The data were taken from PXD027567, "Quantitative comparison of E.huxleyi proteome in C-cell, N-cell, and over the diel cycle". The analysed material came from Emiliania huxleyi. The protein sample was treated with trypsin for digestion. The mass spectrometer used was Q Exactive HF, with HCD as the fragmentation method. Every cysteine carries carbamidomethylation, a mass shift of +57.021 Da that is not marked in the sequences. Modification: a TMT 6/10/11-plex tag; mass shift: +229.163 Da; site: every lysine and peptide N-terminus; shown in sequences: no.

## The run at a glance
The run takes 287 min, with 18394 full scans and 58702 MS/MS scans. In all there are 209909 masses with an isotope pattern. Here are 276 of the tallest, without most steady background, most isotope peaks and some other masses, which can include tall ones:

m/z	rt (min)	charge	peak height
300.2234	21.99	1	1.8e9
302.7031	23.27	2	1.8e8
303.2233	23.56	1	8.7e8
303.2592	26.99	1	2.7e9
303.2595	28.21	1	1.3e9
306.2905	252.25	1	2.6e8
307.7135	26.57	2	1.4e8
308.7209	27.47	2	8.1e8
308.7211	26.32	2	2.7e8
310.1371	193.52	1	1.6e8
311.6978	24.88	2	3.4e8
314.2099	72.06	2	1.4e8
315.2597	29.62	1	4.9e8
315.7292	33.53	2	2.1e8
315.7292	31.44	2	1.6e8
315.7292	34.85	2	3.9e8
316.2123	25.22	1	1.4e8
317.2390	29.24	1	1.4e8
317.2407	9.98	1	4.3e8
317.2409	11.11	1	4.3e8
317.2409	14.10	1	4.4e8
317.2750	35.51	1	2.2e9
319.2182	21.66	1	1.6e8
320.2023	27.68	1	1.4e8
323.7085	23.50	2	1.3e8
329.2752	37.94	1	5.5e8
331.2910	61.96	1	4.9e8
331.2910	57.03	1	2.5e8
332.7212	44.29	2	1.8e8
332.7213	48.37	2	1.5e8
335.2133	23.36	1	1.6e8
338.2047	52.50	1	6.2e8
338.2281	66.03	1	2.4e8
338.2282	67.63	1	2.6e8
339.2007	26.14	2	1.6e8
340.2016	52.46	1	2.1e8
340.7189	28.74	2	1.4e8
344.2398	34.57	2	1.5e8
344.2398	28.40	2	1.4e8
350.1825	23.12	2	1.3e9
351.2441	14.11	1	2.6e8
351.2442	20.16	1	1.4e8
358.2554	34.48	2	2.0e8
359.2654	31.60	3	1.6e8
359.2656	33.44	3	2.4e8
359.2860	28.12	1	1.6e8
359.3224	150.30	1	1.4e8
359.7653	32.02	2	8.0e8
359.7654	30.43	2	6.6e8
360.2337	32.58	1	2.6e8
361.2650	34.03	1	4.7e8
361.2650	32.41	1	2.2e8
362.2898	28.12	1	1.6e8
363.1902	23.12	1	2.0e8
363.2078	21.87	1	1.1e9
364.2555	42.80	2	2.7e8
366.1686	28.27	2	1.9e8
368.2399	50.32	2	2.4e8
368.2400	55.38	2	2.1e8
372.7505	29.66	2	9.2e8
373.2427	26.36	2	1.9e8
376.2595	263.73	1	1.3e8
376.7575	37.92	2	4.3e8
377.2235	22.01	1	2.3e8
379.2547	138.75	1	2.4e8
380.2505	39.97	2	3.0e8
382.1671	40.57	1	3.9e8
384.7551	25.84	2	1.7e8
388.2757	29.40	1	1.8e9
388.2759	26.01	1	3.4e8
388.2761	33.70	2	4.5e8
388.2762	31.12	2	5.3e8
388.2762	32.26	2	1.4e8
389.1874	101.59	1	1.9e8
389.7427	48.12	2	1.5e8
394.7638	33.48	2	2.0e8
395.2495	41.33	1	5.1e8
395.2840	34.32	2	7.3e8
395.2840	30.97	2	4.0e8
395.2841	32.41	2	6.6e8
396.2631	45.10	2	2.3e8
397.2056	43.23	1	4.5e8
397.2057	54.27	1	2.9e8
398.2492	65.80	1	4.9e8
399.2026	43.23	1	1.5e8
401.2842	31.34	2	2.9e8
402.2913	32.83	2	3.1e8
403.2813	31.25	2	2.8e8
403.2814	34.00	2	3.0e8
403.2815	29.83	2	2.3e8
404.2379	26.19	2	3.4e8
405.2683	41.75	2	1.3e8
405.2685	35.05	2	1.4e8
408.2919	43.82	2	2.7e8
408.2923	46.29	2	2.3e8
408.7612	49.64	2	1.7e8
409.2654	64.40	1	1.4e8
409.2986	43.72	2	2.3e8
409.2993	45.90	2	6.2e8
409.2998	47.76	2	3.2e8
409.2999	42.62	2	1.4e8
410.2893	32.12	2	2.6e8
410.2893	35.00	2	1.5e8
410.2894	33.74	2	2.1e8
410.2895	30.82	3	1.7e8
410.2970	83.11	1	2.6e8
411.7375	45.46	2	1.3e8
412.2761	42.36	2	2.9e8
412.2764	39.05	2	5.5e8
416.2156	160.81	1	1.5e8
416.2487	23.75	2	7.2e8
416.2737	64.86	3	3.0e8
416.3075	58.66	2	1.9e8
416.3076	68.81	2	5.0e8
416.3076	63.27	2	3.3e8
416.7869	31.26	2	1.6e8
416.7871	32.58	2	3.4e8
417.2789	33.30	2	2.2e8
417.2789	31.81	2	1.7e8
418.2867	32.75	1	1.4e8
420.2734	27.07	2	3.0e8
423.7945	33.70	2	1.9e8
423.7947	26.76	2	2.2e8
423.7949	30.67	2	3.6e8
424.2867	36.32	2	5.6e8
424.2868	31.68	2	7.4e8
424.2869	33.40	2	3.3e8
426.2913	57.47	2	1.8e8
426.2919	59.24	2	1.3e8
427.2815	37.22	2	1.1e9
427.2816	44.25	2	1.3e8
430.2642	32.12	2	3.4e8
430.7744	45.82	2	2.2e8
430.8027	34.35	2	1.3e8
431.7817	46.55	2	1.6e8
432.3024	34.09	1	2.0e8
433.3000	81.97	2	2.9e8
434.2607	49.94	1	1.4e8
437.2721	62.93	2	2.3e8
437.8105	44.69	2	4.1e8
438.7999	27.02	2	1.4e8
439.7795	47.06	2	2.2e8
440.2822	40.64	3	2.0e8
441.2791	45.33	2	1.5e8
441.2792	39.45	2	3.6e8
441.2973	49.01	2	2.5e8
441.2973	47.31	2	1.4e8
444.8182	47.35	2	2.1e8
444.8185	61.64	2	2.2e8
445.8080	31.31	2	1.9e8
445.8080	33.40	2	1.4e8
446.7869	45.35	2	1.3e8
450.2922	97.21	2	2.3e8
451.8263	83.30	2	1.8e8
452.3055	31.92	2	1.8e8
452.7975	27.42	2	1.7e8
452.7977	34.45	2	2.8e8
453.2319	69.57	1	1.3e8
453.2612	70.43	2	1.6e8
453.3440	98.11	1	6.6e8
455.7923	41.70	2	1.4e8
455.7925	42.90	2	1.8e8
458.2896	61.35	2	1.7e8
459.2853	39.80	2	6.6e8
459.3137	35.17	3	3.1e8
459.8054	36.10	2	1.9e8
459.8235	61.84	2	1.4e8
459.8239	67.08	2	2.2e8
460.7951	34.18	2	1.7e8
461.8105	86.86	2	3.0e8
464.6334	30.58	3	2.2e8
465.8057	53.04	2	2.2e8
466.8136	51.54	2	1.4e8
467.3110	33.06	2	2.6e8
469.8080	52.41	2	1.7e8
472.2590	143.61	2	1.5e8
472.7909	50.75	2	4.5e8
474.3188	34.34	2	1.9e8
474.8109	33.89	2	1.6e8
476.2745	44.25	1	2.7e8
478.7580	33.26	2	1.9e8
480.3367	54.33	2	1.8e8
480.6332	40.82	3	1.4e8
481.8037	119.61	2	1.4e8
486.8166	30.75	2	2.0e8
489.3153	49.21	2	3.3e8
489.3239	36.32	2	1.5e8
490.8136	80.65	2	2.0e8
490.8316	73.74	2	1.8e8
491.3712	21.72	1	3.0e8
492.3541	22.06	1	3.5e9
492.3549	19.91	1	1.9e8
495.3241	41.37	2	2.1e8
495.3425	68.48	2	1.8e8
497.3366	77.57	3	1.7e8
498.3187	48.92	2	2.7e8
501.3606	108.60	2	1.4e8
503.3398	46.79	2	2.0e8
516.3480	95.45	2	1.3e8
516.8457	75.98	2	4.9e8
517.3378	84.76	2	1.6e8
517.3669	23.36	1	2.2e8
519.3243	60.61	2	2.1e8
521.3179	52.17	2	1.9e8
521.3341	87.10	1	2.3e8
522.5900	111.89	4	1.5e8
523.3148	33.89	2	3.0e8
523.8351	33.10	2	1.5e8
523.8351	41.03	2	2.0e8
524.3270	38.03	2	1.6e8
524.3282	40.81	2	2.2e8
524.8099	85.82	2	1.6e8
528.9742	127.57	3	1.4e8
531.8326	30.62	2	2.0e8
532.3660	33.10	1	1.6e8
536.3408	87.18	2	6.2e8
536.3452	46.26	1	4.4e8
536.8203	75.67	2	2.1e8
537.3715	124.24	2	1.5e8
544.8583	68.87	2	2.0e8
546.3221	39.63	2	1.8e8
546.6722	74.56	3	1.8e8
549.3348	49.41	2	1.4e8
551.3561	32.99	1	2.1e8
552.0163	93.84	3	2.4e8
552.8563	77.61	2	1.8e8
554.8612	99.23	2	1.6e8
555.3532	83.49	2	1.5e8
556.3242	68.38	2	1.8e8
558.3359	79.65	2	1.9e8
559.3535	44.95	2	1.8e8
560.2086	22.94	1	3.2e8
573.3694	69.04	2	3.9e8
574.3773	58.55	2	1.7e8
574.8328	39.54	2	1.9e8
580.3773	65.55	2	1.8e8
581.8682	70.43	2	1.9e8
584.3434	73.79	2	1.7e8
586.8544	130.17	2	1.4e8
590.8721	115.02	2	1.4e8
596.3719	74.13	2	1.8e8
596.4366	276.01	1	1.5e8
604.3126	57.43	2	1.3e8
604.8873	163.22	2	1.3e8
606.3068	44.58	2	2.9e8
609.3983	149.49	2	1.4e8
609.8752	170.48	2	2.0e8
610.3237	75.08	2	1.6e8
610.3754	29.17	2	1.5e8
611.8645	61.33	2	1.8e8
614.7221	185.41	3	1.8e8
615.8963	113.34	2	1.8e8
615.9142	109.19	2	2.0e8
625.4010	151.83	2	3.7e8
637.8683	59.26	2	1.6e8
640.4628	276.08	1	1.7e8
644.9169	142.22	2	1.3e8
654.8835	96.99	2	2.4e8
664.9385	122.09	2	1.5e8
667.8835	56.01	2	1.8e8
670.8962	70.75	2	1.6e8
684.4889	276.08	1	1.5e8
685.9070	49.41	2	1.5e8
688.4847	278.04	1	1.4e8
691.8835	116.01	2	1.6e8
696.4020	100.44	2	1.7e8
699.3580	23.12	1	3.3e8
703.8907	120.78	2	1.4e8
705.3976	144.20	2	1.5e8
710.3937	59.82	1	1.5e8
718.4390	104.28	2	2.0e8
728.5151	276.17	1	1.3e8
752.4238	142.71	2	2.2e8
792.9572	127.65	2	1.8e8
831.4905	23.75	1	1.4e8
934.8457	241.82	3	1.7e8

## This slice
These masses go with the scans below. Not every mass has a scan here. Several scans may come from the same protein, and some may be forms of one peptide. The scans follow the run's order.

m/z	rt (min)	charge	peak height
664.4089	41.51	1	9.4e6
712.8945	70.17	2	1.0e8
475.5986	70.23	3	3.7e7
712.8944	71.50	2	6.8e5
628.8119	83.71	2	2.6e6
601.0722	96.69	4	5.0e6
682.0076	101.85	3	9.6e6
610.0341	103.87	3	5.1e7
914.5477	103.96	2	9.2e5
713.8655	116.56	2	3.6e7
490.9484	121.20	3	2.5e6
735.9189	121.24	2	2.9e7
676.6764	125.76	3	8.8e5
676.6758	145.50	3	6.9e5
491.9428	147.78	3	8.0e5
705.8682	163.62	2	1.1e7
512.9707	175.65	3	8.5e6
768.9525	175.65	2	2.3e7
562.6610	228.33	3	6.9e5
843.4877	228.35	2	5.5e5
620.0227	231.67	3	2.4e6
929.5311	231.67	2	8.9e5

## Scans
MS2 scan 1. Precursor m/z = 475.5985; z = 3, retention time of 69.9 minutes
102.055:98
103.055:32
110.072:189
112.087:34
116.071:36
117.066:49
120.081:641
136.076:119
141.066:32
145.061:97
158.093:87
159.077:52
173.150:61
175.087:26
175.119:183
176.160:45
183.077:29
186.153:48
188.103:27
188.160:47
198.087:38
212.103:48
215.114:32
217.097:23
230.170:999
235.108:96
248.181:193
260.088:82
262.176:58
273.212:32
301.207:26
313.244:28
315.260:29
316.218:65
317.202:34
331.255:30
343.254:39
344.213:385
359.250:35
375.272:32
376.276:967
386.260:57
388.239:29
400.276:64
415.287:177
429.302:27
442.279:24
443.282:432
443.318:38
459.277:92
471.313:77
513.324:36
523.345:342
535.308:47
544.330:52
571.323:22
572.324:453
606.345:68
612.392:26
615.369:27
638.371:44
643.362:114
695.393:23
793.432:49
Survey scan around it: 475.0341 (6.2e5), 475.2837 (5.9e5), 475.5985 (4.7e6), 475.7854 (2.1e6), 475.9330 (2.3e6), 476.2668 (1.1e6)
Top hit: NVEASGDFK
How sure: secure, 99%
Annotation: 102.055 is immonium E | 117.066 is int(SG-CO) | 120.081 is immonium F | 141.066 is int(AS-H2O) | 145.061 is int(SG) | 159.077 is int(AS) | 230.170 is whole tag | 260.088 is int(SGD) | 262.176 is y2^2+ | 316.218 is a1 | 344.213 is b1 | 359.250 is y1-NH3 | 376.276 is y1 | 415.287 is a2 | 443.282 is b2 | 523.345 is y2 | 544.330 is a3 | 572.324 is b3 | 615.369 is a4 | 638.371 is y3 | 643.362 is b4 | 695.393 is y4

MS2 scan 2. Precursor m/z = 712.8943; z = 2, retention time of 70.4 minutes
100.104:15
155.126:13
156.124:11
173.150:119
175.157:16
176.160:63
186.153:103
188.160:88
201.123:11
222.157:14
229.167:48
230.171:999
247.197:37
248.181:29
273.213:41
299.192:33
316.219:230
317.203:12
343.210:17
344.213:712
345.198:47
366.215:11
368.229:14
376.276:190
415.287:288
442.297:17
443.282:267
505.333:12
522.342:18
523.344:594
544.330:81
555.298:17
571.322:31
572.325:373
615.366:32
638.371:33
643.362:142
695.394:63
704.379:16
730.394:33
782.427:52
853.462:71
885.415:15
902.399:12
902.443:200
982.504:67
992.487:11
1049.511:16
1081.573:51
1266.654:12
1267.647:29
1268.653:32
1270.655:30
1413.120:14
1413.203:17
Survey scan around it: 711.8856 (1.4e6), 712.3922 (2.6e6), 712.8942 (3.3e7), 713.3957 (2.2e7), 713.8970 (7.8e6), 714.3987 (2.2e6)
Same neutral mass as scan 1, in a different charge state and at about the same time. Recurring here: that scan's b1, b2, b3, b4, y1, y2, y3 and y4.
Top hit: NVEASGDFK
How sure: secure, 99%
Annotation: 230.171 is whole tag | 316.219 is a1 | 344.213 is b1 | 376.276 is y1 | 415.287 is a2 | 443.282 is b2 | 505.333 is y2-H2O | 523.344 is y2 | 544.330 is a3 | 555.298 is b3-NH3 | 572.325 is b3 | 615.366 is a4 | 638.371 is y3 | 643.362 is b4 | 695.394 is y4 | 704.379 is precursor-NH3^2+ | 730.394 is b5 | 782.427 is y5 | 853.462 is y6 | 885.415 is b7-NH3 | 902.443 is b7 | 982.504 is y7 | 1049.511 is b8 | 1081.573 is y8

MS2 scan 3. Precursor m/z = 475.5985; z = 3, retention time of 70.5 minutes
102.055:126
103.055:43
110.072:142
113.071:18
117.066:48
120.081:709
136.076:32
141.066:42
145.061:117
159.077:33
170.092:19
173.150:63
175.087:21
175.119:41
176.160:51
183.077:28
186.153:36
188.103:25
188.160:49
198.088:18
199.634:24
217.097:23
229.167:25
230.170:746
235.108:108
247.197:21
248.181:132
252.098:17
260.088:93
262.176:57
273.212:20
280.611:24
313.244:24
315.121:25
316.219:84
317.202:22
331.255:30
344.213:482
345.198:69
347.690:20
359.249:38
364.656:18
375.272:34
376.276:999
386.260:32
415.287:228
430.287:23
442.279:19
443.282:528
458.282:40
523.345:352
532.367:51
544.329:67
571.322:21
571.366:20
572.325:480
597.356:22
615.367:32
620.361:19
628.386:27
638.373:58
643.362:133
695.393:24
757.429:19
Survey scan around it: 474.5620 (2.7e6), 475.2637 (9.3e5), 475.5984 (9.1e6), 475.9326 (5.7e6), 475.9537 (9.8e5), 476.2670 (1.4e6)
Same precursor as scan 1. Shared peaks include that scan's b2, b3, b4, y1, y2, y2^2+, y3 and y4.
Top hit: NVEASGDFK
How sure: secure, 99%
Annotation: 102.055 is immonium E | 117.066 is int(SG-CO) | 120.081 is immonium F | 141.066 is int(AS-H2O) | 145.061 is int(SG) | 159.077 is int(AS) | 230.170 is whole tag | 260.088 is int(SGD) | 262.176 is y2^2+ | 316.219 is a1 | 344.213 is b1 | 359.249 is y1-NH3 | 376.276 is y1 | 415.287 is a2 | 443.282 is b2 | 523.345 is y2 | 544.329 is a3 | 572.325 is b3 | 615.367 is a4 | 620.361 is y3-H2O | 638.373 is y3 | 643.362 is b4 | 695.393 is y4

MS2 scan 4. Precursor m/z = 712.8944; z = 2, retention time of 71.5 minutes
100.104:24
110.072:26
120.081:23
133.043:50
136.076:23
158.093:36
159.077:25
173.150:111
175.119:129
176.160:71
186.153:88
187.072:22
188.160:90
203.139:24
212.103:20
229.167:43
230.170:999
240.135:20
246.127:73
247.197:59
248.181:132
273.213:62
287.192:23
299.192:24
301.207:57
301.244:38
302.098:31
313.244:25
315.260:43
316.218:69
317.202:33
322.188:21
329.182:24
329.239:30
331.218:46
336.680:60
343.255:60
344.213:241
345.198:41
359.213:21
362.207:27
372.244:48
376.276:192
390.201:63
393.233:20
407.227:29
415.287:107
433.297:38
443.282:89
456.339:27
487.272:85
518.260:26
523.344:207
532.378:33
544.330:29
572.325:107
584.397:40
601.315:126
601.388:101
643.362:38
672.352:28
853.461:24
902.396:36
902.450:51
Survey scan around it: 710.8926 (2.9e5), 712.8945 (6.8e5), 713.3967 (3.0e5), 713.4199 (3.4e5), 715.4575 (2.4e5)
Same precursor as scan 2. Recurring here: scan 2's b1, b2, b3, b4, b7, y1, y2 and y6.
Top hit: NVEASGDFK
How sure: secure, 99%
Annotation: 120.081 is immonium F | 230.170 is whole tag | 316.218 is a1 | 344.213 is b1 | 376.276 is y1 | 415.287 is a2 | 443.282 is b2 | 523.344 is y2 | 544.330 is a3 | 572.325 is b3 | 643.362 is b4 | 853.461 is y6 | 902.450 is b7

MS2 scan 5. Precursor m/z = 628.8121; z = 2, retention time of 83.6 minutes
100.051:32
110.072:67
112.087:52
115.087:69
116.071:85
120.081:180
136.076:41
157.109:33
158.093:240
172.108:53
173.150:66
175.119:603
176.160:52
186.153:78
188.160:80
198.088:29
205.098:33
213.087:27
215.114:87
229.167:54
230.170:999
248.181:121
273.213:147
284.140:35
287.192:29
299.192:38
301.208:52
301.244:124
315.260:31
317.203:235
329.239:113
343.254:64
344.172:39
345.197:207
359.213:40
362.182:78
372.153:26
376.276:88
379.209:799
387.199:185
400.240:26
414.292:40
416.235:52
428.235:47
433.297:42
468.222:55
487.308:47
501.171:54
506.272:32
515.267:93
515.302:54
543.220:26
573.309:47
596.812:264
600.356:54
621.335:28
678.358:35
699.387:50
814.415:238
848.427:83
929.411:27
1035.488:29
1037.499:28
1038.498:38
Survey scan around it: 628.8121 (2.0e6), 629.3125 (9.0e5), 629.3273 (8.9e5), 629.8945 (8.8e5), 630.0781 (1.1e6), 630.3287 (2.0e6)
Top hit: DM(+15.99)SLADFGR
How sure: probable, 95%
Annotation: 112.087 is immonium R-NH3 | 120.081 is immonium F | 157.109 is y1-H2O | 158.093 is y1-NH3 | 175.119 is y1 | 215.114 is y2-NH3 | 230.170 is whole tag | 317.203 is a1 | 345.197 is b1 | 362.182 is y3-NH3 | 379.209 is y3 | 428.235 is b2-CH4SO | 515.267 is b3-CH4SO | 596.812 is precursor-CH4SO^2+ | 678.358 is y6 | 699.387 is b5-CH4SO | 814.415 is b6-CH4SO | 848.427 is y8-CH4SO

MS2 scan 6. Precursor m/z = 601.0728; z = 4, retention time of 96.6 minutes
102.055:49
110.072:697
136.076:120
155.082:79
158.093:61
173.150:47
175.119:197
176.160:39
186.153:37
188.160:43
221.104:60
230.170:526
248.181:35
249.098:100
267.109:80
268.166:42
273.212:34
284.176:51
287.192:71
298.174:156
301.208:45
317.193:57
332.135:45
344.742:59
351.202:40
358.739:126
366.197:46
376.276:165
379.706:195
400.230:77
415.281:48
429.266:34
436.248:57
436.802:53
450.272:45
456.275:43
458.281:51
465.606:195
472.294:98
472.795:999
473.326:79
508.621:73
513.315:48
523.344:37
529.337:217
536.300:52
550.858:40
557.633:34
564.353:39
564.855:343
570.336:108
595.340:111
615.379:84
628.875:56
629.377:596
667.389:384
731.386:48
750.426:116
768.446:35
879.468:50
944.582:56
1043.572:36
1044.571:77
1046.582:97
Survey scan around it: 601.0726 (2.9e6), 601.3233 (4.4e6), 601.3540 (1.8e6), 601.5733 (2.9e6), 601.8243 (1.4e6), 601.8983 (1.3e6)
Top hit: KELDIAEHEM(+15.99)PGLM(+15.99)AAR
How sure: secure, 99%
Annotation: 102.055 is immonium E | 110.072 is immonium H | 155.082 is int(PG) | 158.093 is y1-NH3 | 175.119 is y1 | 230.170 is whole tag | 249.098 is int(EH-H2O) | 267.109 is int(EH) | 268.166 is int(PGL) | 317.193 is y3 | 358.739 is b2^2+ | 366.197 is y7^2+ | 400.230 is y4-CH4SO | 415.281 is b3^2+ | 465.606 is b8^3+ | 472.795 is b4^2+ | 508.621 is b9^3+ | 513.315 is y5-CH4SO | 529.337 is b5^2+ | 557.633 is b10^3+ | 564.855 is b6^2+ | 570.336 is y6-CH4SO | 629.377 is b7^2+ | 667.389 is y7-CH4SO | 731.386 is y7 | 944.582 is b4

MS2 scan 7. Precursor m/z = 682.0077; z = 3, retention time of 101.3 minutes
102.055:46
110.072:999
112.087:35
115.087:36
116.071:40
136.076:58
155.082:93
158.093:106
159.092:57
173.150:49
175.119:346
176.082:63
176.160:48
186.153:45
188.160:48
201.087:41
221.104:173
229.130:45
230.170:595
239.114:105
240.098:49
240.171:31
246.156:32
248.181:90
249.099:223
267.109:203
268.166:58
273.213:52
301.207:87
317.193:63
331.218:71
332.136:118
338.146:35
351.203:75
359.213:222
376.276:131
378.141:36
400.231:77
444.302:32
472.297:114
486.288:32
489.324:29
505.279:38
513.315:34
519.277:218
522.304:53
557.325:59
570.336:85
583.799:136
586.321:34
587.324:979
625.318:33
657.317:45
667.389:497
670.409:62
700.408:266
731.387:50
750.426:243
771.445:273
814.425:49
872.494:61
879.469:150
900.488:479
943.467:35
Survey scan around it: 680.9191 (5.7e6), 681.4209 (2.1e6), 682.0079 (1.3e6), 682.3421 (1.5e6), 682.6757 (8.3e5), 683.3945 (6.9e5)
Compared with scan 6, the neutral mass is about 357.26 Da lighter. Recurring here: that scan's y1, y3 and y7. Moved by the same mass: scan 6's b4 to 587.324 (b3 here).
Top hit: ELDIAEHEM(+15.99)PGLM(+15.99)AAR
How sure: secure, 99%
Annotation: 102.055 is immonium E | 110.072 is immonium H | 112.087 is immonium R-NH3 | 155.082 is int(PG) | 158.093 is y1-NH3 | 175.119 is y1 | 201.087 is int(AE) | 229.130 is y2-NH3 | 230.170 is whole tag | 239.114 is int(EH-CO) | 246.156 is y2 | 249.099 is int(EH-H2O) | 267.109 is int(EH) | 268.166 is int(PGL) | 317.193 is y3 | 331.218 is a1 | 338.146 is int(AEH) | 359.213 is b1 | 400.231 is y4-CH4SO | 444.302 is a2 | 472.297 is b2 | 513.315 is y5-CH4SO | 519.277 is b7^2+ | 570.336 is y6-CH4SO | 583.799 is b8^2+ | 587.324 is b3 | 657.317 is b9^2+ | 667.389 is y7-CH4SO | 700.408 is b4 | 731.387 is y7 | 771.445 is b5 | 814.425 is y8-CH4SO | 872.494 is a6 | 900.488 is b6 | 943.467 is y9-CH4SO

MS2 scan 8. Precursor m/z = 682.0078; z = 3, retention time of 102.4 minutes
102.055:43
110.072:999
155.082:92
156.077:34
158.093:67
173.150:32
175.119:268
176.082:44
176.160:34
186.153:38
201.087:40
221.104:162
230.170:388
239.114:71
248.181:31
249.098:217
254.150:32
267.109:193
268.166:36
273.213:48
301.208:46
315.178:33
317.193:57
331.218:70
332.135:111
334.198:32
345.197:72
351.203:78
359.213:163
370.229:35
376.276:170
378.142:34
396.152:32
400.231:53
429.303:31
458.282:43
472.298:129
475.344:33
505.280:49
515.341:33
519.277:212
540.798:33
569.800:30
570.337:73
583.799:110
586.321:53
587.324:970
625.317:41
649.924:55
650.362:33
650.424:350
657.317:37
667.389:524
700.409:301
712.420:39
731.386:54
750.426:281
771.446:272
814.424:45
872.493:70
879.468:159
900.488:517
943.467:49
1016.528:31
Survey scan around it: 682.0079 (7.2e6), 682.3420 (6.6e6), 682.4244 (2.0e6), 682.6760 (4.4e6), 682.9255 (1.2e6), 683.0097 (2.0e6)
Same precursor as scan 7. The peaks in common include scan 7's b5, b6, b7^2+, b8^2+, b9^2+, y1, y3 and y7.
Top hit: ELDIAEHEM(+15.99)PGLM(+15.99)AAR
How sure: secure, 99%
Annotation: 102.055 is immonium E | 110.072 is immonium H | 155.082 is int(PG) | 158.093 is y1-NH3 | 175.119 is y1 | 201.087 is int(AE) | 230.170 is whole tag | 239.114 is int(EH-CO) | 249.098 is int(EH-H2O) | 267.109 is int(EH) | 268.166 is int(PGL) | 317.193 is y3 | 331.218 is a1 | 359.213 is b1 | 378.142 is int(EHE-H2O) | 396.152 is int(EHE) | 400.231 is y4-CH4SO | 472.298 is b2 | 519.277 is b7^2+ | 570.337 is y6-CH4SO | 583.799 is b8^2+ | 587.324 is b3 | 657.317 is b9^2+ | 667.389 is y7-CH4SO | 700.409 is b4 | 731.386 is y7 | 771.446 is b5 | 814.424 is y8-CH4SO | 872.493 is a6 | 900.488 is b6 | 943.467 is y9-CH4SO

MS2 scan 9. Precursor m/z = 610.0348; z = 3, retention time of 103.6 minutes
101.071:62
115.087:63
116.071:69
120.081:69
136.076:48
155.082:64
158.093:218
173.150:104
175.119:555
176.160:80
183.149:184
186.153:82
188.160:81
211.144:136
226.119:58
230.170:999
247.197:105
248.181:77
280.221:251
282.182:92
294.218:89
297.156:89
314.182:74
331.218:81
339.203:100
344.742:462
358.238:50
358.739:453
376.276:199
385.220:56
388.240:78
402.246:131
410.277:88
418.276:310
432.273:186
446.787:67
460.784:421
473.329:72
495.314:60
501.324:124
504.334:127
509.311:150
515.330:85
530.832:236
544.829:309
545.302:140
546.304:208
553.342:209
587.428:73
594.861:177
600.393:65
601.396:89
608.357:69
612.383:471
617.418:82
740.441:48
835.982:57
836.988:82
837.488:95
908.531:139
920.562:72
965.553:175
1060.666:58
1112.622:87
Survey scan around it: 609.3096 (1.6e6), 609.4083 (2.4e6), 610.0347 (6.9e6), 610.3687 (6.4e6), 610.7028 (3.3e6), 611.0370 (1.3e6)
Top hit: KEFGPAQPLAGVR
How sure: secure, 99%
Annotation: 101.071 is immonium Q | 120.081 is immonium F | 158.093 is y1-NH3 | 175.119 is y1 | 226.119 is int(GPA) | 230.170 is whole tag | 282.182 is int(PLA) | 294.218 is b1^2+ | 297.156 is int(PAQ) | 314.182 is y3-NH3 | 339.203 is int(QPL) | 358.739 is b2^2+ | 385.220 is y4-NH3 | 402.246 is y4 | 432.273 is b3^2+ | 460.784 is b4^2+ | 509.311 is b5^2+ | 515.330 is y5 | 544.829 is b6^2+ | 587.428 is b1 | 612.383 is y6 | 740.441 is y7 | 908.531 is y9 | 920.562 is b4 | 965.553 is y10 | 1112.622 is y11

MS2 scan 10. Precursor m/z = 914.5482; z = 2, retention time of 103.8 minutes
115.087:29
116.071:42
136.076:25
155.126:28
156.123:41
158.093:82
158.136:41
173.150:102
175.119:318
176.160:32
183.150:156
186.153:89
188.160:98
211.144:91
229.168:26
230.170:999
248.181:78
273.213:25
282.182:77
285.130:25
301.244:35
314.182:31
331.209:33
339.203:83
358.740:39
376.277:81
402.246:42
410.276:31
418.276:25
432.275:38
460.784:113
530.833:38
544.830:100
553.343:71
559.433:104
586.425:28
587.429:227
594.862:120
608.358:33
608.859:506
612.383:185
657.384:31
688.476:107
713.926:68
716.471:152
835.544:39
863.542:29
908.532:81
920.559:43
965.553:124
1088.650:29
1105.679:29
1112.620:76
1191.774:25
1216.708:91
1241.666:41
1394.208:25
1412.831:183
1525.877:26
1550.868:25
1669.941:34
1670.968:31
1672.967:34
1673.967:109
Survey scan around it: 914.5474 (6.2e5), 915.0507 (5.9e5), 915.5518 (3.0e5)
The same neutral mass as scan 9, in a different charge state and at about the same time. Recurring here: that scan's b4, b6^2+, y1, y4, y6, y9, y10 and y11.
Top hit: KEFGPAQPLAGVR
How sure: secure, 99%
Annotation: 158.093 is y1-NH3 | 175.119 is y1 | 183.150 is int(PL-CO) | 211.144 is int(PL) | 230.170 is whole tag | 282.182 is int(PLA) | 314.182 is y3-NH3 | 331.209 is y3 | 339.203 is int(QPL) | 402.246 is y4 | 544.830 is b6^2+ | 559.433 is a1 | 587.429 is b1 | 608.859 is b7^2+ | 612.383 is y6 | 657.384 is b8^2+ | 688.476 is a2 | 713.926 is b9^2+ | 716.471 is b2 | 835.544 is a3 | 863.542 is b3 | 908.532 is y9 | 920.559 is b4 | 965.553 is y10 | 1088.650 is b6 | 1112.620 is y11 | 1216.708 is b7 | 1241.666 is y12

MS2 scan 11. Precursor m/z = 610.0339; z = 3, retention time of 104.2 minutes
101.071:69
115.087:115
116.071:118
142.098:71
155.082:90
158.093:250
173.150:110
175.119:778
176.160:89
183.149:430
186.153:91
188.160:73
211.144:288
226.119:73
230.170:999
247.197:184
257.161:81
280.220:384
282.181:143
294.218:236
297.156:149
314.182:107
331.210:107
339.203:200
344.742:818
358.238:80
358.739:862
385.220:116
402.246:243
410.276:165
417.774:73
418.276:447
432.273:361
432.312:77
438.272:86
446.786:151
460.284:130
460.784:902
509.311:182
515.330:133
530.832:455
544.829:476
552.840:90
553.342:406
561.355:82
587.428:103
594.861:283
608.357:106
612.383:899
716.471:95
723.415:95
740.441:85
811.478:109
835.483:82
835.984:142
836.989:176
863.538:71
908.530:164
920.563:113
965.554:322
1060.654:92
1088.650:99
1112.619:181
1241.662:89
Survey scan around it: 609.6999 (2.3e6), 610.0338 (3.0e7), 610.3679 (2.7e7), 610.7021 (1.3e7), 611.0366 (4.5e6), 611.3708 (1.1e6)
The same neutral mass as scan 10, at another charge and at about the same time. Shared peaks include that scan's y1, y3, y4, y6, y9, y10, y11 and y12.
Top hit: KEFGPAQPLAGVR
How sure: secure, 99%
Annotation: 101.071 is immonium Q | 155.082 is int(GP) | 158.093 is y1-NH3 | 175.119 is y1 | 183.149 is int(PL-CO) | 211.144 is int(PL) | 226.119 is int(QP) | 230.170 is whole tag | 257.161 is y2-NH3 | 282.181 is int(PLA) | 294.218 is b1^2+ | 297.156 is int(PAQ) | 314.182 is y3-NH3 | 331.210 is y3 | 339.203 is int(QPL) | 358.739 is b2^2+ | 385.220 is y4-NH3 | 402.246 is y4 | 432.273 is b3^2+ | 438.272 is int(PLAGV) | 460.784 is b4^2+ | 509.311 is b5^2+ | 515.330 is y5 | 544.829 is b6^2+ | 587.428 is b1 | 612.383 is y6 | 716.471 is b2 | 723.415 is y7-NH3 | 740.441 is y7 | 811.478 is y8 | 863.538 is b3 | 908.530 is y9 | 920.563 is b4 | 965.554 is y10 | 1060.654 is a6 | 1088.650 is b6 | 1112.619 is y11 | 1241.662 is y12

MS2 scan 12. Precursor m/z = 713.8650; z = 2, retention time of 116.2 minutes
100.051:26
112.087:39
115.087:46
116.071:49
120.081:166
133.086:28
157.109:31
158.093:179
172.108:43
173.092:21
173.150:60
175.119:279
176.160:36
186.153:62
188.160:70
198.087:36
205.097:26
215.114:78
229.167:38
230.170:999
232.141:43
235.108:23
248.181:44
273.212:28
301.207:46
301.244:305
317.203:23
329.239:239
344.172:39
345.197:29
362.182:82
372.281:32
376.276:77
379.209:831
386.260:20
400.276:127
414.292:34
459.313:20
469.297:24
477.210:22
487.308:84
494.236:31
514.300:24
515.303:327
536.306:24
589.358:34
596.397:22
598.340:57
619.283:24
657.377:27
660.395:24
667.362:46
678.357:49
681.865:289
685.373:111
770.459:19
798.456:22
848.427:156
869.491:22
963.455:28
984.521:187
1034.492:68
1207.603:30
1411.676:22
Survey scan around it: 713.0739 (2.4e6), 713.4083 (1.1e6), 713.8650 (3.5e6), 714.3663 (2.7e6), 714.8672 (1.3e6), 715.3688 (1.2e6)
Compared with scan 5, the neutral mass is about 170.11 Da heavier. Shared peaks include scan 5's y1, y3 and y6. Shifted by that mass: that scan's b1 to 515.303 (b3 here).
Top hit: VADM(+15.99)SLADFGR
How sure: secure, 99%
Annotation: 112.087 is immonium R-NH3 | 120.081 is immonium F | 157.109 is y1-H2O | 158.093 is y1-NH3 | 175.119 is y1 | 205.097 is int(FG) | 215.114 is y2-NH3 | 230.170 is whole tag | 232.141 is y2 | 301.244 is a1 | 329.239 is b1 | 362.182 is y3-NH3 | 372.281 is a2 | 379.209 is y3 | 400.276 is b2 | 477.210 is y4-NH3 | 487.308 is a3 | 494.236 is y4 | 515.303 is b3 | 598.340 is b4-CH4SO | 678.357 is y6 | 681.865 is precursor-CH4SO^2+ | 685.373 is b5-CH4SO | 798.456 is b6-CH4SO | 848.427 is y8-CH4SO | 869.491 is b7-CH4SO | 963.455 is y9-CH4SO | 984.521 is b8-CH4SO | 1034.492 is y10-CH4SO

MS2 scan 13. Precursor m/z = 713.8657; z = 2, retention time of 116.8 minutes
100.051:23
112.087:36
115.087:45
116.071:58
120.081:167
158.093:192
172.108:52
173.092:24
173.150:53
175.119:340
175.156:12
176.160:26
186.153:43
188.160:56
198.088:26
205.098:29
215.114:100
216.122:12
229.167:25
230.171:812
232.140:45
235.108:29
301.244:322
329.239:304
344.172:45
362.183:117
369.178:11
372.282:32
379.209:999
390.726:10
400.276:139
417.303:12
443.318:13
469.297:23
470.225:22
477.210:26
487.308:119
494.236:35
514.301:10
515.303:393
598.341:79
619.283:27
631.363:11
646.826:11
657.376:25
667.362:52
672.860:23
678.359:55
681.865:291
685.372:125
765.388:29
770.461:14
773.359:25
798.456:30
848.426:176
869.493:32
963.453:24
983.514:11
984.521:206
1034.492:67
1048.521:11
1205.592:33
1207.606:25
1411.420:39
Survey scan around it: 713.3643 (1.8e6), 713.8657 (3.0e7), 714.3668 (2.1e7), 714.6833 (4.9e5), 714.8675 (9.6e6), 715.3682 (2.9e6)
Same precursor as scan 12. Shared peaks include scan 12's b1, b2, b3, y1, y2, y3, y4 and y6.
Top hit: VADM(+15.99)SLADFGR
How sure: secure, 99%
Annotation: 112.087 is immonium R-NH3 | 120.081 is immonium F | 158.093 is y1-NH3 | 175.119 is y1 | 205.098 is int(FG) | 215.114 is y2-NH3 | 230.171 is whole tag | 232.140 is y2 | 301.244 is a1 | 329.239 is b1 | 362.183 is y3-NH3 | 372.282 is a2 | 379.209 is y3 | 400.276 is b2 | 477.210 is y4-NH3 | 487.308 is a3 | 494.236 is y4 | 515.303 is b3 | 598.341 is b4-CH4SO | 678.359 is y6 | 681.865 is precursor-CH4SO^2+ | 685.372 is b5-CH4SO | 765.388 is y7 | 798.456 is b6-CH4SO | 848.426 is y8-CH4SO | 869.493 is b7-CH4SO | 963.453 is y9-CH4SO | 984.521 is b8-CH4SO | 1034.492 is y10-CH4SO | 1048.521 is b8

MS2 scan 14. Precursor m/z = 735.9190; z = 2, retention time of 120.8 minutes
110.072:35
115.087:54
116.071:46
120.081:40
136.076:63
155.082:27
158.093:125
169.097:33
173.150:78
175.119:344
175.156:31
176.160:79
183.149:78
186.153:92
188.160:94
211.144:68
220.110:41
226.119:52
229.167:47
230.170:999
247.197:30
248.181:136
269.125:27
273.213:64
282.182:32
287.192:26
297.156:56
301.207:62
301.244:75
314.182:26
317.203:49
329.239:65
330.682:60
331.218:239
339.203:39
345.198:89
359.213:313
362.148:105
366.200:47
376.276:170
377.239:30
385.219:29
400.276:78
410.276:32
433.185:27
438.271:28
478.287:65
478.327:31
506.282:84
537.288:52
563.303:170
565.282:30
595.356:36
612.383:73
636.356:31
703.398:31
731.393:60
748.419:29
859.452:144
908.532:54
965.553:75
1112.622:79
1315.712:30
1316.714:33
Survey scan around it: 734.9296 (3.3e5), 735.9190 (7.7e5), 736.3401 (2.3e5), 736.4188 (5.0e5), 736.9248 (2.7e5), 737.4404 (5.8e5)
Against scan 11, the neutral mass is about 357.26 Da lighter. Recurring here: scan 11's y1, y6, y9, y10 and y11. Moved by the same mass: that scan's b2 to 359.213 (b1 here), b3 to 506.282 (b2 here), b4 to 563.303 (b3 here), b6 to 731.393 (b5 here).
Top hit: EFGPAQPLAGVR
How sure: secure, 99%
Annotation: 120.081 is immonium F | 158.093 is y1-NH3 | 175.119 is y1 | 226.119 is int(GPA) | 230.170 is whole tag | 282.182 is int(PLA) | 297.156 is int(PAQ) | 314.182 is y3-NH3 | 331.218 is a1 | 339.203 is int(QPL) | 359.213 is b1 | 385.219 is y4-NH3 | 438.271 is int(PLAGV) | 478.287 is a2 | 506.282 is b2 | 563.303 is b3 | 595.356 is y6-NH3 | 612.383 is y6 | 703.398 is a5 | 731.393 is b5 | 859.452 is b6 | 908.532 is y9 | 965.553 is y10 | 1112.622 is y11

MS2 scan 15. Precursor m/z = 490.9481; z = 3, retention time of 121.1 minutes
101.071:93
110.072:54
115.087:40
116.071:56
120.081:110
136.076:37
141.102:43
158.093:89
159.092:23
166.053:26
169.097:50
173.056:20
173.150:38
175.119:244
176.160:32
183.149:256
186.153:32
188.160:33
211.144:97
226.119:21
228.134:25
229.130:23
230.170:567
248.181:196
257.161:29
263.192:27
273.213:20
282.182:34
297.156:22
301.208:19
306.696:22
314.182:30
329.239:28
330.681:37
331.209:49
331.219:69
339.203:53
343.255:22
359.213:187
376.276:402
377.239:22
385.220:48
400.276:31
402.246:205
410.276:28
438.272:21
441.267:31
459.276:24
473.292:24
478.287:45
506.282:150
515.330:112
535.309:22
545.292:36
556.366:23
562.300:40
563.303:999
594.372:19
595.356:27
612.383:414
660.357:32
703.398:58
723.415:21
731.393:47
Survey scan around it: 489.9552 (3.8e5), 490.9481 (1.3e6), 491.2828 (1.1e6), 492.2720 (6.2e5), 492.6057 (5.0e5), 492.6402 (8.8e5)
Same neutral mass as scan 14, at another charge and at about the same time. Recurring here: scan 14's b1, b2, b3, b5, y1 and y6.
Top hit: EFGPAQPLAGVR
How sure: secure, 99%
Annotation: 101.071 is immonium Q | 120.081 is immonium F | 141.102 is int(PA-CO) | 158.093 is y1-NH3 | 169.097 is int(PA) | 175.119 is y1 | 183.149 is int(PL-CO) | 211.144 is int(PL) | 226.119 is int(QP) | 228.134 is int(AGV) | 230.170 is whole tag | 257.161 is y2-NH3 | 282.182 is int(PLA) | 297.156 is int(PAQ) | 306.696 is y6^2+ | 314.182 is y3-NH3 | 331.209 is y3 | 331.219 is a1 | 339.203 is int(QPL) | 359.213 is b1 | 385.220 is y4-NH3 | 402.246 is y4 | 438.272 is int(PLAGV) | 478.287 is a2 | 506.282 is b2 | 515.330 is y5 | 535.309 is a3 | 545.292 is b3-H2O | 563.303 is b3 | 595.356 is y6-NH3 | 612.383 is y6 | 660.357 is b4 | 703.398 is a5 | 723.415 is y7-NH3 | 731.393 is b5

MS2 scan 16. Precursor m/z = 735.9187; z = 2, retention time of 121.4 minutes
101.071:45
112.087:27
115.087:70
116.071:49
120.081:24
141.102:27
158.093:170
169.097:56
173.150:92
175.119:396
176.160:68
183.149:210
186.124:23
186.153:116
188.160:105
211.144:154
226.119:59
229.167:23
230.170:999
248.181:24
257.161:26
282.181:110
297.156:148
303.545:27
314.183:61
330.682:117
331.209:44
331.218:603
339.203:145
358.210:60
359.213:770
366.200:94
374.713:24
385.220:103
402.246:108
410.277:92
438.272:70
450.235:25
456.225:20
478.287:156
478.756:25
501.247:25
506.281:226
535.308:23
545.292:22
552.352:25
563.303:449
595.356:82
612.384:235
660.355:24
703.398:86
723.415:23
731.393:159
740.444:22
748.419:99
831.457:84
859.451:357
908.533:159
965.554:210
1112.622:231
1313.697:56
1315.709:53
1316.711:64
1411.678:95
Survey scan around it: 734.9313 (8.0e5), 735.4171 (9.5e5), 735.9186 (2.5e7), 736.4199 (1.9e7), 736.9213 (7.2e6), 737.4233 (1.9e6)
The same neutral mass as scan 15, in a different charge state and at about the same time. Shared peaks include scan 15's b2, b3, b4, b5, y1, y3, y4 and y6.
Top hit: EFGPAQPLAGVR
How sure: secure, 99%
Annotation: 101.071 is immonium Q | 112.087 is immonium R-NH3 | 120.081 is immonium F | 141.102 is int(PA-CO) | 158.093 is y1-NH3 | 169.097 is int(PA) | 175.119 is y1 | 183.149 is int(PL-CO) | 211.144 is int(PL) | 226.119 is int(QP) | 230.170 is whole tag | 257.161 is y2-NH3 | 282.181 is int(PLA) | 297.156 is int(PAQ) | 314.183 is y3-NH3 | 331.209 is y3 | 331.218 is a1 | 339.203 is int(QPL) | 359.213 is b1 | 385.220 is y4-NH3 | 402.246 is y4 | 438.272 is int(PLAGV) | 478.287 is a2 | 506.281 is b2 | 535.308 is a3 | 545.292 is b3-H2O | 563.303 is b3 | 595.356 is y6-NH3 | 612.384 is y6 | 660.355 is b4 | 703.398 is a5 | 723.415 is y7-NH3 | 731.393 is b5 | 740.444 is y7 | 831.457 is a6 | 859.451 is b6 | 908.533 is y9 | 965.554 is y10 | 1112.622 is y11

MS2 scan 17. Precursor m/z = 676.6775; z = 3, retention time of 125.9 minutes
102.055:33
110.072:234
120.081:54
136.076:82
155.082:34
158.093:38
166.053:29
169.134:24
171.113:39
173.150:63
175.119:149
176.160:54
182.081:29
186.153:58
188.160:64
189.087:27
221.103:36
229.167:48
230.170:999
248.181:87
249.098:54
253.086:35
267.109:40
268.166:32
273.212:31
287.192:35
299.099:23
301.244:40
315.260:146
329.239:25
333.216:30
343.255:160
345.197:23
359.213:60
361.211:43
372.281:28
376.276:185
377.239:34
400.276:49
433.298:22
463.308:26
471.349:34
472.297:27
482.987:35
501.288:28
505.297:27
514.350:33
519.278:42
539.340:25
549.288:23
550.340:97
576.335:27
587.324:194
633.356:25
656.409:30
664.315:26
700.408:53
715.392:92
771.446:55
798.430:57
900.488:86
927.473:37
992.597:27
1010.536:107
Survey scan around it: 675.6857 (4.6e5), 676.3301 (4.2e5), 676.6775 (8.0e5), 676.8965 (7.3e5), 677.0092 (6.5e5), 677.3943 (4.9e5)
Compared with scan 7, this peptide measures about 15.99 Da lighter. Recurring here: scan 7's b1, b2, b3, b4, b5, b6, b7^2+ and y1. Moved by the same mass: that scan's y7 to 715.392.
Top hit: ELDIAEHEM(+15.99)PGLMAAR
How sure: secure, 98%
Annotation: 102.055 is immonium E | 110.072 is immonium H | 158.093 is y1-NH3 | 175.119 is y1 | 230.170 is whole tag | 268.166 is int(PGL) | 359.213 is b1 | 472.297 is b2 | 519.278 is b7^2+ | 587.324 is b3 | 700.408 is b4 | 715.392 is y7 | 771.446 is b5 | 798.430 is y8-CH4SO | 900.488 is b6 | 927.473 is y9-CH4SO

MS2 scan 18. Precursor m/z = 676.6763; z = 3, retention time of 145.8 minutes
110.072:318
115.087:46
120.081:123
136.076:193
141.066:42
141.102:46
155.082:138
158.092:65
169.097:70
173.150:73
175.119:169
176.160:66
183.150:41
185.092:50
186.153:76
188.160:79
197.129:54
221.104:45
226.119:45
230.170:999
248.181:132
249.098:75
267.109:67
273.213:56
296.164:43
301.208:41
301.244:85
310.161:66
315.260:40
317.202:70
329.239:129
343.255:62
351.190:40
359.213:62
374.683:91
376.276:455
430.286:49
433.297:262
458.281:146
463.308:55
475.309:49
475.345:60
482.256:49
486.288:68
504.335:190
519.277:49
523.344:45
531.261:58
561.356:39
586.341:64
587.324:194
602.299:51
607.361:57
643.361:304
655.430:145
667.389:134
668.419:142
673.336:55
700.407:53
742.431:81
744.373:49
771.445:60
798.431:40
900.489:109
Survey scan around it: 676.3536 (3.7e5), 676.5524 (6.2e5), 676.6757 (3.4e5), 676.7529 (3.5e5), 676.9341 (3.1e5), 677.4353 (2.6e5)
The same precursor as scan 17, but 20 min later. The peaks in common include scan 17's b1, b3, b4, b5, b6, b7^2+ and y1.
Top hit: ELDIAEHEM(+15.99)PGLMAAR
How sure: favoured, 65%
Competing matches: ELDIAEHEMPGLM(+15.99)AAR, outside chance, 25%
The fragments leave the site open.
Annotation (top candidate): 110.072 is immonium H | 158.092 is y1-NH3 | 175.119 is y1 | 230.170 is whole tag | 359.213 is b1 | 519.277 is b7^2+ | 587.324 is b3 | 700.407 is b4 | 771.445 is b5 | 798.431 is y8-CH4SO | 900.489 is b6

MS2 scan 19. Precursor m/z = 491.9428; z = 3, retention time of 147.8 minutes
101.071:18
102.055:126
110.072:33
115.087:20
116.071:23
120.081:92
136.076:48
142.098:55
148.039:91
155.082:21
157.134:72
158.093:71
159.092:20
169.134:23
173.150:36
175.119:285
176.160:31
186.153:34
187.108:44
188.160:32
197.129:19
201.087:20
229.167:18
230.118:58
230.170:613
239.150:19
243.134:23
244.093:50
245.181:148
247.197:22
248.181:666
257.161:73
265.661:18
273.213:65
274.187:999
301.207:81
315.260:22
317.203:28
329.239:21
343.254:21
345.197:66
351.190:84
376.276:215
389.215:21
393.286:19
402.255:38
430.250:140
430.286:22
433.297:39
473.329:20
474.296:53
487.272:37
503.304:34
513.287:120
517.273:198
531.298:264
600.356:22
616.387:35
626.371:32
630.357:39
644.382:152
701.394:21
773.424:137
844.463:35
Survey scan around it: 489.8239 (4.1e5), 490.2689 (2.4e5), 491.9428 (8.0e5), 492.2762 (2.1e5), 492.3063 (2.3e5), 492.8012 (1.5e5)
Top hit: AETLEALGADVR
How sure: secure, 99%
Annotation: 102.055 is immonium E | 158.093 is y1-NH3 | 175.119 is y1 | 201.087 is int(EA) | 230.170 is whole tag | 243.134 is int(LE) | 244.093 is int(GAD) | 257.161 is y2-NH3 | 273.213 is a1 | 274.187 is y2 | 301.207 is b1 | 389.215 is y3 | 402.255 is a2 | 430.250 is b2 | 503.304 is a3 | 513.287 is b3-H2O | 517.273 is y5 | 531.298 is b3 | 616.387 is a4 | 626.371 is b4-H2O | 630.357 is y6 | 644.382 is b4 | 701.394 is y7 | 773.424 is b5 | 844.463 is b6

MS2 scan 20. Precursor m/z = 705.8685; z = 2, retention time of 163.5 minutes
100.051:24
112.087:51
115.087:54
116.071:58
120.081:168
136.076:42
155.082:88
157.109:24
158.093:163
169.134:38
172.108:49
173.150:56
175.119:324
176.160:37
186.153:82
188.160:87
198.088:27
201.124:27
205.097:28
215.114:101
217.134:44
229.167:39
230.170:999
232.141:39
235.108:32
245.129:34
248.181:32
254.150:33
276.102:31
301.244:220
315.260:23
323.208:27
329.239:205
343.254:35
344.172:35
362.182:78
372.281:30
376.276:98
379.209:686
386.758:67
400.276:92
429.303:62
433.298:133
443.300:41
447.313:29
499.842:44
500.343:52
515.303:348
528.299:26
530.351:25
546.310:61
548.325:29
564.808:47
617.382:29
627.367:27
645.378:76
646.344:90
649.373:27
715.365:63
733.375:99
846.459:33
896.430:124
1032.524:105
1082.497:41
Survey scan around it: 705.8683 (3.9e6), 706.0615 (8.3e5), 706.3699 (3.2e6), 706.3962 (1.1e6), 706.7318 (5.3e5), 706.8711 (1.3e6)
Compared with scan 12, this peptide measures about 15.99 Da lighter. Shared peaks include that scan's b1, b2, b3, y1, y2 and y3.
Top hit: VADMSLADFGR
How sure: secure, 99%
Annotation: 112.087 is immonium R-NH3 | 120.081 is immonium F | 157.109 is y1-H2O | 158.093 is y1-NH3 | 175.119 is y1 | 201.124 is int(SL) | 205.097 is int(FG) | 215.114 is y2-NH3 | 230.170 is whole tag | 232.141 is y2 | 301.244 is a1 | 329.239 is b1 | 362.182 is y3-NH3 | 372.281 is a2 | 379.209 is y3 | 400.276 is b2 | 515.303 is b3 | 646.344 is b4 | 715.365 is b5-H2O | 733.375 is b5 | 846.459 is b6 | 896.430 is y8 | 1032.524 is b8 | 1082.497 is y10

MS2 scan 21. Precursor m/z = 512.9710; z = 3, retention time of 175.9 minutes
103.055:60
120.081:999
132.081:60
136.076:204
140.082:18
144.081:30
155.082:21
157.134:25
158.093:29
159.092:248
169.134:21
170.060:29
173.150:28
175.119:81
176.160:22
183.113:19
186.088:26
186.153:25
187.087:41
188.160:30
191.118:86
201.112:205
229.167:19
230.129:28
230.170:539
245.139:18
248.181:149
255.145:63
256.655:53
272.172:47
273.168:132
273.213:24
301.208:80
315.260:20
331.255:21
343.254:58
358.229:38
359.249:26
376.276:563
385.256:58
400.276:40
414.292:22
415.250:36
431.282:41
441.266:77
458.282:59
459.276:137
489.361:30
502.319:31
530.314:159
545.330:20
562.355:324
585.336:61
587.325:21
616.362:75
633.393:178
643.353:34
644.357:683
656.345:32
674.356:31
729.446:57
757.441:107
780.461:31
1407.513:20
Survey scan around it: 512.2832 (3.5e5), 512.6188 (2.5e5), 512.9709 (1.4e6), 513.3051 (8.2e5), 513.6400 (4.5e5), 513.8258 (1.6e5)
Top hit: AGTANIFAWK
How sure: secure, 99%
Annotation: 120.081 is immonium F | 158.093 is int(AN-CO) | 159.092 is immonium W | 186.088 is int(AN) | 230.170 is whole tag | 273.168 is y2-NH3^2+ | 273.213 is a1 | 301.208 is b1 | 358.229 is b2 | 359.249 is y1-NH3 | 376.276 is y1 | 431.282 is a3 | 441.266 is b3-H2O | 459.276 is b3 | 502.319 is a4 | 530.314 is b4 | 545.330 is y2-NH3 | 562.355 is y2 | 616.362 is y3-NH3 | 633.393 is y3 | 644.357 is b5 | 729.446 is a6 | 757.441 is b6 | 780.461 is y4

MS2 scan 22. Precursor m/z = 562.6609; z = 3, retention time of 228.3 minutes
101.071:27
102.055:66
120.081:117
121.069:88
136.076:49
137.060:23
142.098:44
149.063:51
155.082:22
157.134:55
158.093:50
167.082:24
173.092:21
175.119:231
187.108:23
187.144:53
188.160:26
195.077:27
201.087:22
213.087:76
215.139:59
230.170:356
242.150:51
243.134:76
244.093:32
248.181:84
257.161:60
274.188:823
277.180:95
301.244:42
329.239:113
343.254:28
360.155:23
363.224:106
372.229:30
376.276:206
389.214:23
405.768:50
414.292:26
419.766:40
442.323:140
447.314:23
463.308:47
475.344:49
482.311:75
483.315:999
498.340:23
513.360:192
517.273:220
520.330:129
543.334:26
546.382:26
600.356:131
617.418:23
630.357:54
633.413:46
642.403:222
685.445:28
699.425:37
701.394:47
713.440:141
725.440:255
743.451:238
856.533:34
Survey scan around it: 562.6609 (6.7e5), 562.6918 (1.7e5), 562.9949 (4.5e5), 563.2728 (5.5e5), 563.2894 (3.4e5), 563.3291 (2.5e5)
Relative to scan 19, this peptide measures about 212.15 Da heavier. The peaks in common include that scan's y1, y2, y3, y5, y6 and y7. Shifted by that mass: that scan's b1 to 513.360 (b3 here), b2 to 642.403 (b4 here), b3 to 743.451 (b5 here), b4 to 856.533 (b6 here).
Top hit: VLAETLEALGADVR
How sure: secure, 99%
Annotation: 102.055 is immonium E | 158.093 is y1-NH3 | 173.092 is int(AE-CO) | 175.119 is y1 | 187.144 is int(TL-CO) | 201.087 is int(AE) | 215.139 is int(TL) | 230.170 is whole tag | 242.150 is int(ALG) | 243.134 is int(LE) | 244.093 is int(GAD) | 257.161 is y2-NH3 | 274.188 is y2 | 301.244 is a1 | 329.239 is b1 | 389.214 is y3 | 442.323 is b2 | 513.360 is b3 | 517.273 is y5 | 630.357 is y6 | 642.403 is b4 | 701.394 is y7 | 725.440 is b5-H2O | 743.451 is b5 | 856.533 is b6

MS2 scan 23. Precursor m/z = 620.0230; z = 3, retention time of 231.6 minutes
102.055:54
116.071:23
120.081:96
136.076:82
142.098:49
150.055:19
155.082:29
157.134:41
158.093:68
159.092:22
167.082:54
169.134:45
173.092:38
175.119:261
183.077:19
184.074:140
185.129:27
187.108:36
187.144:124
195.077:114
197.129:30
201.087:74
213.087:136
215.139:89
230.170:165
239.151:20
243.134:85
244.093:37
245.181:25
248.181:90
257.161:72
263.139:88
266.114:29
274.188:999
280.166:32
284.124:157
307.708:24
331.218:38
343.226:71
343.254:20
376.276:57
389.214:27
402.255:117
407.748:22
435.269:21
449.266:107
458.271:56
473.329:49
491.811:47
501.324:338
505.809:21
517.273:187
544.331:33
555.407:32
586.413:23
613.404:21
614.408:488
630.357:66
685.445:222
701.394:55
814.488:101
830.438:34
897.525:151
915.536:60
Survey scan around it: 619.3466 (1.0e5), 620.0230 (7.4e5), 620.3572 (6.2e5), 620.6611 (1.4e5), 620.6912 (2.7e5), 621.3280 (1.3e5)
Compared with scan 22, the neutral mass is about 172.09 Da heavier. Recurring here: scan 22's y1, y2, y3, y5, y6 and y7. Moved by the same mass: scan 22's b1 to 501.324 (b3 here), b2 to 614.408 (b4 here), b3 to 685.445 (b5 here), b4 to 814.488 (b6 here), b5 to 915.536 (b7 here).
Top hit: TAVLAETLEALGADVR
How sure: secure, 99%
Annotation: 102.055 is immonium E | 157.134 is int(LA-CO) | 158.093 is y1-NH3 | 173.092 is int(AE-CO) | 175.119 is y1 | 183.077 is int(AE-H2O) | 185.129 is int(LA) | 187.144 is int(TL-CO) | 197.129 is int(TL-H2O) | 201.087 is int(AE) | 215.139 is int(TL) | 230.170 is whole tag | 243.134 is int(LE) | 244.093 is int(GAD) | 257.161 is y2-NH3 | 274.188 is y2 | 331.218 is b1 | 389.214 is y3 | 402.255 is b2 | 473.329 is a3 | 501.324 is b3 | 517.273 is y5 | 586.413 is a4 | 614.408 is b4 | 630.357 is y6 | 685.445 is b5 | 701.394 is y7 | 814.488 is b6 | 830.438 is y8 | 897.525 is b7-H2O | 915.536 is b7

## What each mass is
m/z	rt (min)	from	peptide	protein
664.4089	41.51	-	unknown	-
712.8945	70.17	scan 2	NVEASGDFK	Adenosylhomocysteinase (A0A6V2YQE6)
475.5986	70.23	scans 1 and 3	NVEASGDFK	Adenosylhomocysteinase (A0A6V2YQE6)
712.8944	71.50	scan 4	NVEASGDFK	Adenosylhomocysteinase (A0A6V2YQE6)
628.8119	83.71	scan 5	DM(+15.99)SLADFGR	Adenosylhomocysteinase (A0A6V2YQE6)
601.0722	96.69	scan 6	KELDIAEHEM(+15.99)PGLM(+15.99)AAR	Adenosylhomocysteinase (A0A6V2YQE6)
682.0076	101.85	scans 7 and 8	ELDIAEHEM(+15.99)PGLM(+15.99)AAR	Adenosylhomocysteinase (A0A6V2YQE6)
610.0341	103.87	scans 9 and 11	KEFGPAQPLAGVR	Adenosylhomocysteinase (A0A6V2YQE6)
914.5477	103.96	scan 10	KEFGPAQPLAGVR	Adenosylhomocysteinase (A0A6V2YQE6)
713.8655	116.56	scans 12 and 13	VADM(+15.99)SLADFGR	Adenosylhomocysteinase (A0A6V2YQE6)
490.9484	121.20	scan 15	EFGPAQPLAGVR	Adenosylhomocysteinase (A0A6V2YQE6)
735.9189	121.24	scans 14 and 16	EFGPAQPLAGVR	Adenosylhomocysteinase (A0A6V2YQE6)
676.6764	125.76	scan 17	ELDIAEHEM(+15.99)PGLMAAR	Adenosylhomocysteinase (A0A6V2YQE6)
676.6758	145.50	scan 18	ELDIAEHEM(+15.99)PGLMAAR (site uncertain)	Adenosylhomocysteinase (A0A6V2YQE6)
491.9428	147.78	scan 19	AETLEALGADVR	Adenosylhomocysteinase (A0A6V2YQE6)
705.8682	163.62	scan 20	VADMSLADFGR	Adenosylhomocysteinase (A0A6V2YQE6)
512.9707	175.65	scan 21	AGTANIFAWK	Adenosylhomocysteinase (A0A6V2YQE6)
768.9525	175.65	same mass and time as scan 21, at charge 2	AGTANIFAWK	Adenosylhomocysteinase (A0A6V2YQE6)
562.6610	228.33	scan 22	VLAETLEALGADVR	Adenosylhomocysteinase (A0A6V2YQE6)
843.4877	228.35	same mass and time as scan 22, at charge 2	VLAETLEALGADVR	Adenosylhomocysteinase (A0A6V2YQE6)
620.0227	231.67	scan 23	TAVLAETLEALGADVR	Adenosylhomocysteinase (A0A6V2YQE6)
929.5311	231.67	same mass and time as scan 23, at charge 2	TAVLAETLEALGADVR	Adenosylhomocysteinase (A0A6V2YQE6)

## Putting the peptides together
- Scans 1, 2, 3, 4, 5, 6, 7, 8, 9, 10, 11, 12, 13, 14, 15, 16, 17, 18, 19, 20, 21, 22 and 23: 11 peptides of Adenosylhomocysteinase (EHUX00137_LOCUS45828, A0A6V2YQE6). These scans cover residues 30-79, 90-105 and 125-134 of its 513 residues.